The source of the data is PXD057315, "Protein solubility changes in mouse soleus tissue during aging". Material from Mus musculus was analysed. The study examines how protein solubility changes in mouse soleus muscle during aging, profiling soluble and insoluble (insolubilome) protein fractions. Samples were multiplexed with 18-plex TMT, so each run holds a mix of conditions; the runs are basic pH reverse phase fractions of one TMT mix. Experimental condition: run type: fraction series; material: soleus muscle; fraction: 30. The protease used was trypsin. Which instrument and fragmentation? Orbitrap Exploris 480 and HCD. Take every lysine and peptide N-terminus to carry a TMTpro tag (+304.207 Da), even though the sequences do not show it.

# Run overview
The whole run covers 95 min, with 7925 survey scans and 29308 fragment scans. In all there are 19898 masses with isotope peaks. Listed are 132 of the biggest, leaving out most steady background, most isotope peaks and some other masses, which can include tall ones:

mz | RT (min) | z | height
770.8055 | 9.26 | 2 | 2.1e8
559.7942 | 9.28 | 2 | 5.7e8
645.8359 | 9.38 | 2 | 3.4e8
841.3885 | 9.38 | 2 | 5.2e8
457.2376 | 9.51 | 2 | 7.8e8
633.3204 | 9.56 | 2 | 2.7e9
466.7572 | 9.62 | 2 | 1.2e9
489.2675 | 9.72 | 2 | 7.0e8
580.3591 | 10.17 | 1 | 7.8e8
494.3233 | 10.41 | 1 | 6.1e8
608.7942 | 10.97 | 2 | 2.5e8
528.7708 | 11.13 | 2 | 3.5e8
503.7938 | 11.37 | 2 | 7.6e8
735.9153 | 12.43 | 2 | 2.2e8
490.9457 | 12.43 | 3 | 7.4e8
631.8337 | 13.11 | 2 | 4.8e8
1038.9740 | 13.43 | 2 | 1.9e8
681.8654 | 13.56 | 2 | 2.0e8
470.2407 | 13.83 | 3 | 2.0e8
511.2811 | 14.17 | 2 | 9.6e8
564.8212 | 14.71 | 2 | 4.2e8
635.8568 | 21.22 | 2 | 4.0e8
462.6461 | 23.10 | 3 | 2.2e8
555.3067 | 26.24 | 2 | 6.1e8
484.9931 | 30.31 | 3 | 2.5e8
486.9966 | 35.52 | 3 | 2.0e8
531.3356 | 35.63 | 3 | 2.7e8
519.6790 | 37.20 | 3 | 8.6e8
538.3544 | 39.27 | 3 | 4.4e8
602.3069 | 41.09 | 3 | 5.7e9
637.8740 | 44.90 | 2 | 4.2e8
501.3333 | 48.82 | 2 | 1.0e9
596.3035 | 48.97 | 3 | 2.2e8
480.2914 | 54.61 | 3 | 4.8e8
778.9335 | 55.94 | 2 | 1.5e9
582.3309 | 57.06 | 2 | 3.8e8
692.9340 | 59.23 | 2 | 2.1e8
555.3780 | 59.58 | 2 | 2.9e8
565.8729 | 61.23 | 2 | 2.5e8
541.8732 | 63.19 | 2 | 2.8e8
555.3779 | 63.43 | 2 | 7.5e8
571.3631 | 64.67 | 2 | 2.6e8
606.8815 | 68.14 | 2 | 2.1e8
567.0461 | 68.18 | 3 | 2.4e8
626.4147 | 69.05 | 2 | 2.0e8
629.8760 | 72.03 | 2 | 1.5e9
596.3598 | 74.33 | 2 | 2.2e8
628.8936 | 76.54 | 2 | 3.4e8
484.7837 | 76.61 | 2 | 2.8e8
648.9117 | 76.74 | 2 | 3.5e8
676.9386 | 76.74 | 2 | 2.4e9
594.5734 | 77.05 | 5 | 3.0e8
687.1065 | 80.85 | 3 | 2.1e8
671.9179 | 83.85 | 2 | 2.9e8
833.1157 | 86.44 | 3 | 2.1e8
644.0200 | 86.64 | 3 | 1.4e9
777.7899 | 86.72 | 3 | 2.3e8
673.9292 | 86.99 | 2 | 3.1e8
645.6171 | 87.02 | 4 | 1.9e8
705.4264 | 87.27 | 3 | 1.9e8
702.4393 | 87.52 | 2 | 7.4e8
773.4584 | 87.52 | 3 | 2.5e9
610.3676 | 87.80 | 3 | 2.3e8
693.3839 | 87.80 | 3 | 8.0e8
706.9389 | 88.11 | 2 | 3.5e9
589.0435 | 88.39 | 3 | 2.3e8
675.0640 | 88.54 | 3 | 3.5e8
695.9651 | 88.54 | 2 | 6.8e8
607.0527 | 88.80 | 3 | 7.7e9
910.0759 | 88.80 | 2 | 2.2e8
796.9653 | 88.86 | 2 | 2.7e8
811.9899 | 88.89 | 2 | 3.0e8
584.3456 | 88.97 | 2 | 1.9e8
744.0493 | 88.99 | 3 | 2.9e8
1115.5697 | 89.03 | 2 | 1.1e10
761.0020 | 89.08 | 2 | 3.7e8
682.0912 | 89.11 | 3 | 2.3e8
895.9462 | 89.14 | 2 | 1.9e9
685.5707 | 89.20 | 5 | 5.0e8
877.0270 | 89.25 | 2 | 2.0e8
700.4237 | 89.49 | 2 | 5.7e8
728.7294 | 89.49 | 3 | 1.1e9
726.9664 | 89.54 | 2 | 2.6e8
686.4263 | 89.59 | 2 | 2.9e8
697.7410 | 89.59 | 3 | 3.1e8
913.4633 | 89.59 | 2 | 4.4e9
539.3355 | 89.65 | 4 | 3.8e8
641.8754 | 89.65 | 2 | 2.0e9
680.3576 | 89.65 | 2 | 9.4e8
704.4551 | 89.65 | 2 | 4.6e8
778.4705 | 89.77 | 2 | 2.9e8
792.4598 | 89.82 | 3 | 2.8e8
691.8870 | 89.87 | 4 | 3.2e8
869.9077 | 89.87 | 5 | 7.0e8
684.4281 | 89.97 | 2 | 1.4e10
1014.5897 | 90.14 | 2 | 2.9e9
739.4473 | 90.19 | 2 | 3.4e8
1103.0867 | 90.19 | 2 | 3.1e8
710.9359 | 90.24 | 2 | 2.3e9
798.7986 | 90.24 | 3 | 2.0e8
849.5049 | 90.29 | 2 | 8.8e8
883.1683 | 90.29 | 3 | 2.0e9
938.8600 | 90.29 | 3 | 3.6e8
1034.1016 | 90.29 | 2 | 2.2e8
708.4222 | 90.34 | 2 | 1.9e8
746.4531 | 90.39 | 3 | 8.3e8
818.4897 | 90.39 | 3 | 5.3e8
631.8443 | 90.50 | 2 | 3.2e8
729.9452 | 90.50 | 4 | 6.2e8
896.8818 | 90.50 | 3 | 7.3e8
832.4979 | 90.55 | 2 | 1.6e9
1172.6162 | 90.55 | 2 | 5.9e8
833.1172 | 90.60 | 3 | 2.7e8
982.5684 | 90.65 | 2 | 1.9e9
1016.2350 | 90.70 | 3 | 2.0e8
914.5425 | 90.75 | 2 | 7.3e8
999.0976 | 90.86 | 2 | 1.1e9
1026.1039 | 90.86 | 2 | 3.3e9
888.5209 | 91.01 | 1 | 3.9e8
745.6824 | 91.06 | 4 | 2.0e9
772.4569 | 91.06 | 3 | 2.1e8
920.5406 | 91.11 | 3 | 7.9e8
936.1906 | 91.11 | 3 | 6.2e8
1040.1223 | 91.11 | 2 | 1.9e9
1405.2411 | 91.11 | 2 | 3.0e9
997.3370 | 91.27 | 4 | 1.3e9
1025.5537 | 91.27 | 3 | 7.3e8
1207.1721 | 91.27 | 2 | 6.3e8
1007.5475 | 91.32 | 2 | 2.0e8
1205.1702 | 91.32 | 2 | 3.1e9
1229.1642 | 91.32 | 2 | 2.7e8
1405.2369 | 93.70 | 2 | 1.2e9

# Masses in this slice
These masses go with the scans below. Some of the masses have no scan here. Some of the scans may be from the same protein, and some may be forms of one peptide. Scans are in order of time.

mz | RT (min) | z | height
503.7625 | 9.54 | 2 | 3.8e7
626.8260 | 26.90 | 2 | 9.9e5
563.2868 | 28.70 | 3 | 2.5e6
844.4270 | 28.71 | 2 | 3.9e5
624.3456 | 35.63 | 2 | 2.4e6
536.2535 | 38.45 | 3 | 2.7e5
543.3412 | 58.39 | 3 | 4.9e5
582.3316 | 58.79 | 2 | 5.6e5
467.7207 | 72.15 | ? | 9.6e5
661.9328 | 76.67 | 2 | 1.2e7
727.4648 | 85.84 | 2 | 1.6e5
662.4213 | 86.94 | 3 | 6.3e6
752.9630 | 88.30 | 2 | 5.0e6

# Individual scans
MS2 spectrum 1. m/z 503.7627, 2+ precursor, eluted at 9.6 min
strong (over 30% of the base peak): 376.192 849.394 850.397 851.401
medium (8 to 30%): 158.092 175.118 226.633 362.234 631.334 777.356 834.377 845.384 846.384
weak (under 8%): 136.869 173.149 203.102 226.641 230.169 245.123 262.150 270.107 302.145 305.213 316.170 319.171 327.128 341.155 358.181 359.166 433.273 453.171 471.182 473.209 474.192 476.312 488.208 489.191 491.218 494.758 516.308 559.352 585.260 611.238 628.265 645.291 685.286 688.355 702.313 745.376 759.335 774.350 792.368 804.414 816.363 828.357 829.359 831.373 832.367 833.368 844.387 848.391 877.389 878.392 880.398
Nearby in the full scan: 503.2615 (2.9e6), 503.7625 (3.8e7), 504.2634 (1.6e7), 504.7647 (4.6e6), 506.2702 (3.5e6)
Sequences that fit:
- GPGDGGSR, 99%
Fragment matches:
  158.092 y1-NH3
  175.118 y1
  245.123 y2-NH3
  262.150 y2
  270.107 internal-PGD
  302.145 y3-NH3
  305.213 whole tag
  319.171 y3
  327.128 internal-PGDG
  358.181 y4-H2O
  359.166 y4-NH3
  362.234 b1
  376.192 y4
  471.182 internal-PGDGGS
  473.209 y5-H2O
  474.192 y5-NH3
  491.218 y5
  494.758 precursor-H2O^2+
  516.308 b3
  628.265 y7-NH3
  631.334 b4
  645.291 y7
  688.355 b5
  745.376 b6

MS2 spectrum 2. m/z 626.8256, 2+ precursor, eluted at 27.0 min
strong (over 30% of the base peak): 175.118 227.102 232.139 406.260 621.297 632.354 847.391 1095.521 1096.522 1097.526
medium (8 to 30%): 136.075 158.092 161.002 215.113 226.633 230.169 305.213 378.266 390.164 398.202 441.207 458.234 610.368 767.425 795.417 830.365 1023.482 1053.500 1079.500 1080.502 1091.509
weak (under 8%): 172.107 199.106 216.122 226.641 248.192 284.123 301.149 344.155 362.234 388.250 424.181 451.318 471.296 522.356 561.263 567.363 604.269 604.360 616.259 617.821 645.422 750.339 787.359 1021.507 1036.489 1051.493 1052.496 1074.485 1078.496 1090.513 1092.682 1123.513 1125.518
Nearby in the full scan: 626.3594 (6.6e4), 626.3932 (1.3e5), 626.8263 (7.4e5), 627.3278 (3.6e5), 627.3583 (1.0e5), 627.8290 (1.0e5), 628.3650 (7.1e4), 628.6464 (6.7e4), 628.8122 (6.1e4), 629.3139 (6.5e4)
Sequences that fit:
- TPEYPEGR, 99%
Fragment matches:
  136.075 immonium Y
  158.092 y1-NH3
  175.118 y1
  199.106 internal-PE-CO
  215.113 y2-NH3
  227.102 internal-PE
  232.139 y2
  284.123 internal-PEG
  305.213 whole tag
  344.155 y3-NH3
  378.266 a1
  390.164 internal-PEY
  406.260 b1
  441.207 y4-NH3
  458.234 y4
  604.269 y5-NH3
  604.360 a3
  616.259 internal-PEYPE
  617.821 precursor-H2O^2+
  621.297 y5
  632.354 b3
  750.339 y6
  767.425 a4
  795.417 b4
  830.365 y7-NH3
  847.391 y7
  1021.507 b6

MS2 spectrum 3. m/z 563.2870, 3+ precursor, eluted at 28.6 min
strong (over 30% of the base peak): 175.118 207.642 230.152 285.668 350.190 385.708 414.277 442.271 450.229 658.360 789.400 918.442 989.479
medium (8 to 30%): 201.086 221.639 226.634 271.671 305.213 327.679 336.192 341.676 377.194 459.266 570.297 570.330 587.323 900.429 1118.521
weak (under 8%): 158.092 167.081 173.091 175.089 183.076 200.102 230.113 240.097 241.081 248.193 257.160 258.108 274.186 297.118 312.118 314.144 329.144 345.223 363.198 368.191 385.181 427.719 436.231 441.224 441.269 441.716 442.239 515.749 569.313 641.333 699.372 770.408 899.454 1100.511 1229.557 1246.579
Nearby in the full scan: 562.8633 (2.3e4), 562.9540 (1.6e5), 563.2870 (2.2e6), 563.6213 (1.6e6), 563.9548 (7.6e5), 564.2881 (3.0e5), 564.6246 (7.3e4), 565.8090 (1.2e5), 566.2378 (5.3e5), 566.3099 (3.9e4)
Sequences that fit:
- HQEAEMAQNAVR, 99%
Fragment matches:
  158.092 y1-NH3
  173.091 internal-EA-CO
  175.118 y1
  183.076 internal-EA-H2O
  200.102 internal-AQ
  201.086 internal-EA
  221.639 b1^2+
  230.113 internal-QE-CO
  240.097 internal-QE-H2O
  257.160 y2-NH3
  258.108 internal-QE
  274.186 y2
  285.668 b2^2+
  305.213 whole tag
  314.144 internal-AQN
  329.144 internal-QEA
  341.676 b3-NH3^2+
  345.223 y3
  350.190 b3^2+
  377.194 b4-NH3^2+
  385.181 internal-AQNA
  385.708 b4^2+
  414.277 a1
  441.224 b5-H2O^2+
  441.716 b5-NH3^2+
  442.239 y4-NH3
  442.271 b1
  450.229 b5^2+
  459.266 y4
  515.749 b6^2+
  570.297 y5-NH3
  570.330 b2
  587.323 y5
  641.333 y6-NH3
  658.360 y6
  699.372 b3
  770.408 b4
  789.400 y7
  899.454 b5
  900.429 y8-H2O
  918.442 y8
  989.479 y9
  1100.511 y10-H2O
  1118.521 y10
  1229.557 y11-NH3
  1246.579 y11

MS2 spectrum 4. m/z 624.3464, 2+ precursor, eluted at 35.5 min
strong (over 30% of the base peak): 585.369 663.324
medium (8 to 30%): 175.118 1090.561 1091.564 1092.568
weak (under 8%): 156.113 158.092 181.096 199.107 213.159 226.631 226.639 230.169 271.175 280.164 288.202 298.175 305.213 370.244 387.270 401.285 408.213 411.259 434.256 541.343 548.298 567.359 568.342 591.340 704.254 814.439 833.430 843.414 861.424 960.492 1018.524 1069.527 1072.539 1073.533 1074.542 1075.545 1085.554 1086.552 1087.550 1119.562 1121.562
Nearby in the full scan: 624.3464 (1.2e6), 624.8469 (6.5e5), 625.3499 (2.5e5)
Sequences that fit:
- ENDPTVLR, 99%
Fragment matches:
  158.092 y1-NH3
  175.118 y1
  181.096 internal-PT-H2O
  199.107 internal-PT
  213.159 internal-VL
  271.175 y2-NH3
  280.164 internal-PTV-H2O
  288.202 y2
  298.175 internal-PTV
  305.213 whole tag
  370.244 y3-NH3
  387.270 y3
  411.259 internal-PTVL
  434.256 b1
  548.298 b2
  567.359 y5-H2O
  568.342 y5-NH3
  585.369 y5
  663.324 b3
  814.439 y7
  833.430 a5
  843.414 b5-H2O
  861.424 b5
  960.492 b6

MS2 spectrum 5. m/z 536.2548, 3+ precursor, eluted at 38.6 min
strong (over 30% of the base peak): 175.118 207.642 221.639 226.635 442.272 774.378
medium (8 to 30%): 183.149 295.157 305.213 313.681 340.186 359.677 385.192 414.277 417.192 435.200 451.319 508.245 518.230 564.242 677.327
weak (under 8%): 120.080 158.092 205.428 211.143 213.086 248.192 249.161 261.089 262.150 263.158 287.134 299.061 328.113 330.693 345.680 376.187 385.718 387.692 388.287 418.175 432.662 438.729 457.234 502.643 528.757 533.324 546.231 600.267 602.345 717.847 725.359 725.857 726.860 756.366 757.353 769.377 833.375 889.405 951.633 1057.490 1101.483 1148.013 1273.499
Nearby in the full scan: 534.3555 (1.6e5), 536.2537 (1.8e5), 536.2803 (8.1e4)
Sequences that fit:
- HM[+15.9949]EDPLEMER, 99%
Fragment matches:
  158.092 y1-NH3
  175.118 y1
  183.149 internal-PL-CO
  211.143 internal-PL
  213.086 internal-DP
  221.639 b1^2+
  261.089 internal-EM
  287.134 y2-NH3
  295.157 b2^2+
  305.213 whole tag
  340.186 internal-PLE
  359.677 b3^2+
  387.692 y6^2+
  414.277 a1
  417.192 b4^2+
  418.175 y3-NH3
  435.200 y3
  442.272 b1
  546.231 y4-H2O
  564.242 y4
  600.267 internal-PLEME
  677.327 y5
  756.366 y6-H2O
  757.353 y6-NH3
  769.377 b4-CH4SO
  774.378 y6
  833.375 b4
  889.405 y7
  1101.483 y9-CH4SO

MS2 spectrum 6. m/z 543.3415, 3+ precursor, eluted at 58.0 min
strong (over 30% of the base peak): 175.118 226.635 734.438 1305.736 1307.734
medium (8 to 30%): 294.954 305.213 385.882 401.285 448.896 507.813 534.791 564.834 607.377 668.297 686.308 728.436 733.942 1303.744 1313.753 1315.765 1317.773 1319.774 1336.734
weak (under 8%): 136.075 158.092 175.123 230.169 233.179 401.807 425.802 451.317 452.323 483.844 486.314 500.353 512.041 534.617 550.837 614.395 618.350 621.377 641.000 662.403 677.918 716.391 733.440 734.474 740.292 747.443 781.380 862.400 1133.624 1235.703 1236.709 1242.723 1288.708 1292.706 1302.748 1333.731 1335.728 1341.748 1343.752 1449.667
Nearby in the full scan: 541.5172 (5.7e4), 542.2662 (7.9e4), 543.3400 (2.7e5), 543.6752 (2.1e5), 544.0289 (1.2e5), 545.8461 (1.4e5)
Sequences that fit:
- YKNNILVR, 99%
Fragment matches:
  136.075 immonium Y
  158.092 y1-NH3
  175.118 y1
  305.213 whole tag
  500.353 y4
  507.813 b3^2+
  564.834 b4^2+
  614.395 y5
  621.377 b5^2+
  677.918 b6^2+
  728.436 y6

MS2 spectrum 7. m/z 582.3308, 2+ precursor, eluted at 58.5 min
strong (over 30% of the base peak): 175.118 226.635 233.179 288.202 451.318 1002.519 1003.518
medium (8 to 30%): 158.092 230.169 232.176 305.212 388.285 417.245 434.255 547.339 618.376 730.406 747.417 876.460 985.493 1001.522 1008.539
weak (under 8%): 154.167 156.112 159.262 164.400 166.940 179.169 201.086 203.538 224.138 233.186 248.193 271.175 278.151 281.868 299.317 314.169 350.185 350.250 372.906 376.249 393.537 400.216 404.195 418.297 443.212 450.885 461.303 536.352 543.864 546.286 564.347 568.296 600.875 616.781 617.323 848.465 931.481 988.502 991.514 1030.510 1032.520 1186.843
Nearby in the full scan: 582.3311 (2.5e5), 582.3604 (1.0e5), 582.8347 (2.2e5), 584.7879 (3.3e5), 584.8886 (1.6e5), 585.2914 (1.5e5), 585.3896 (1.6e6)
Sequences that fit:
- ELAEELR, 99%
Fragment matches:
  158.092 y1-NH3
  175.118 y1
  271.175 y2-NH3
  288.202 y2
  305.212 whole tag
  314.169 internal-LAE
  400.216 y3-NH3
  417.245 y3
  434.255 b1
  443.212 internal-LAEE
  546.286 y4
  547.339 b2
  617.323 y5
  618.376 b3
  730.406 y6
  747.417 b4
  848.465 a5
  876.460 b5

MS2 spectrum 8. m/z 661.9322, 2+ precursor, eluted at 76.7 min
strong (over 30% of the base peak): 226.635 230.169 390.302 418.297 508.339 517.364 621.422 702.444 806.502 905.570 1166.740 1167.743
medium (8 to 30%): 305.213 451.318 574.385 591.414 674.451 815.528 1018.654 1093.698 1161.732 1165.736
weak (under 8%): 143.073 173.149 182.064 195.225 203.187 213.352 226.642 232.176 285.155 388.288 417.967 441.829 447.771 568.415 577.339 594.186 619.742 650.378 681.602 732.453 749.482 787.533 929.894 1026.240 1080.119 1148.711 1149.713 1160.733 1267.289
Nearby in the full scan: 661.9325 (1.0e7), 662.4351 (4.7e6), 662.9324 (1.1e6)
Sequences that fit:
- LVGQLGK, 99%
Fragment matches:
  285.155 internal-VGQ
  305.213 whole tag
  390.302 a1
  418.297 b1
  451.318 y1
  508.339 y2
  517.364 b2
  574.385 b3
  621.422 y3
  674.451 a4
  702.444 b4
  732.453 y4-NH3
  749.482 y4
  787.533 a5
  806.502 y5
  815.528 b5
  905.570 y6

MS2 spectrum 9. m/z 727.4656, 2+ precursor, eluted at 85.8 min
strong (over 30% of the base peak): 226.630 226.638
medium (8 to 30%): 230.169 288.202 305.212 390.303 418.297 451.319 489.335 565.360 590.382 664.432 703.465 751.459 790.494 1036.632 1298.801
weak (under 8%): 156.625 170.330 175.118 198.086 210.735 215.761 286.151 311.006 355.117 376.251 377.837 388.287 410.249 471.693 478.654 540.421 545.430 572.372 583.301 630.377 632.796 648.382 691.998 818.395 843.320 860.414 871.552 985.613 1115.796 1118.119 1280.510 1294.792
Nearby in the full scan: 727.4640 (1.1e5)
Sequences that fit:
- LATISVNK, 95%
Fragment matches:
  305.212 whole tag
  390.303 a1
  418.297 b1
  451.319 y1
  489.335 b2
  565.360 y2
  572.372 b3-H2O
  590.382 b3
  664.432 y3
  703.465 b4
  751.459 y4
  790.494 b5
  871.552 b6-H2O
  1036.632 y7

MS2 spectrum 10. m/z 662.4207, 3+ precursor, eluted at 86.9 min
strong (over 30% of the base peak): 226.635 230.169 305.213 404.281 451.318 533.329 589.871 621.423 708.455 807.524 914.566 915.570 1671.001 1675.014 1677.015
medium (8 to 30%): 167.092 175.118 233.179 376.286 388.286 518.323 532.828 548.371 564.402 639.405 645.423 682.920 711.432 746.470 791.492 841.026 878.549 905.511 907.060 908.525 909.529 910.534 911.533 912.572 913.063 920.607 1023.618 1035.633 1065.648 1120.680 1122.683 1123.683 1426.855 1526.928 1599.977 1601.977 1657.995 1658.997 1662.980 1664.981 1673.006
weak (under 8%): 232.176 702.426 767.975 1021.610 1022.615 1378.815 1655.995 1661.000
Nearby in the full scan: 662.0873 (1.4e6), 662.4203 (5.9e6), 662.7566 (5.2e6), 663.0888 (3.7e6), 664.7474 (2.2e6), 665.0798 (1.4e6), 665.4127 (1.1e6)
Sequences that fit:
- VNKDIVSGLK, 99%
Fragment matches:
  305.213 whole tag
  376.286 a1
  404.281 b1
  451.318 y1
  518.323 b2
  533.329 b4^2+
  564.402 y2
  589.871 b5^2+
  621.423 y3
  639.405 b6^2+
  682.920 b7^2+
  702.426 b8-H2O^2+
  708.455 y4
  711.432 b8^2+
  767.975 b9^2+
  791.492 y9^2+
  807.524 y5
  920.607 y6
  1035.633 y7
  1065.648 b4

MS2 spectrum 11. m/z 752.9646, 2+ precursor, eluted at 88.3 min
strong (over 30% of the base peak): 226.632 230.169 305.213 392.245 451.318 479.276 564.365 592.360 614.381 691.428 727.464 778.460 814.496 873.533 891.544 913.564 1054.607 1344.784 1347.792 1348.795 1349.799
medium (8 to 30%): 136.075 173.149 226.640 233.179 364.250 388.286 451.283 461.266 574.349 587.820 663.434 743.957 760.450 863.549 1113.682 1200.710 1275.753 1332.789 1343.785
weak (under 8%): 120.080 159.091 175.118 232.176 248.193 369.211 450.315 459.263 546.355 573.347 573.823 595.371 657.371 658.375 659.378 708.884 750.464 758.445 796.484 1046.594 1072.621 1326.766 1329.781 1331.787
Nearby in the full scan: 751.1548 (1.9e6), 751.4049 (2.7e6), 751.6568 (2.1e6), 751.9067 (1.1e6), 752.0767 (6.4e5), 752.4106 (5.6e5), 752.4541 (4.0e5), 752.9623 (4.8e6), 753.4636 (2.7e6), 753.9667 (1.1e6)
Sequences that fit:
- SSIVSLYK, 99%
Fragment matches:
  136.075 immonium Y
  305.213 whole tag
  364.250 a1
  392.245 b1
  451.283 a2
  451.318 y1
  461.266 b2-H2O
  479.276 b2
  564.365 a3
  574.349 b3-H2O
  592.360 b3
  614.381 y2
  663.434 a4
  691.428 b4
  727.464 y3
  743.957 precursor-H2O^2+
  750.464 a5
  760.450 b5-H2O
  778.460 b5
  796.484 y4-H2O
  814.496 y4
  863.549 a6
  873.533 b6-H2O
  891.544 b6
  913.564 y5
  1054.607 b7
  1113.682 y7

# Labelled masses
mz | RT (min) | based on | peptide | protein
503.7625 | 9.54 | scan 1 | GPGDGGSR | Eif4b
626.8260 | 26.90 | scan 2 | TPEYPEGR | Acacb
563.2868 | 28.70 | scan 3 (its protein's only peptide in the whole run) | HQEAEMAQNAVR | Ctnnb1 (rests on one peptide)
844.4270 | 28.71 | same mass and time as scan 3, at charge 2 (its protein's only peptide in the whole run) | HQEAEMAQNAVR | Ctnnb1 (rests on one peptide)
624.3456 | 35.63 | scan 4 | ENDPTVLR | Acacb
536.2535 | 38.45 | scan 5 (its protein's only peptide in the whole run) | HM[+15.9949]EDPLEMER | Cygb (rests on one peptide)
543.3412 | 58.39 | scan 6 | YKNNILVR | Jph1
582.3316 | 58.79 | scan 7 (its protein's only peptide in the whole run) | ELAEELR | Klhl41 (rests on one peptide)
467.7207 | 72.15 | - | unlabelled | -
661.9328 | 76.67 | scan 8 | LVGQLGK | Acacb
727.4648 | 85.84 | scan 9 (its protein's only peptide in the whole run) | LATISVNK | Pcyox1l (rests on one peptide)
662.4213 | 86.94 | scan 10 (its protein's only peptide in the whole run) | VNKDIVSGLK | Arhgdib (rests on one peptide)
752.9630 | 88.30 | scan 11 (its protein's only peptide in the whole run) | SSIVSLYK | Slc9a2 (or a close relative) (rests on one peptide)

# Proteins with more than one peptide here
- Scans 2, 4 and 8: 3 peptides of Acetyl-CoA carboxylase 2 (Acacb, E9Q4Z2). These scans cover residues 881-888, 1769-1776 and 2248-2254 of its 2448 residues.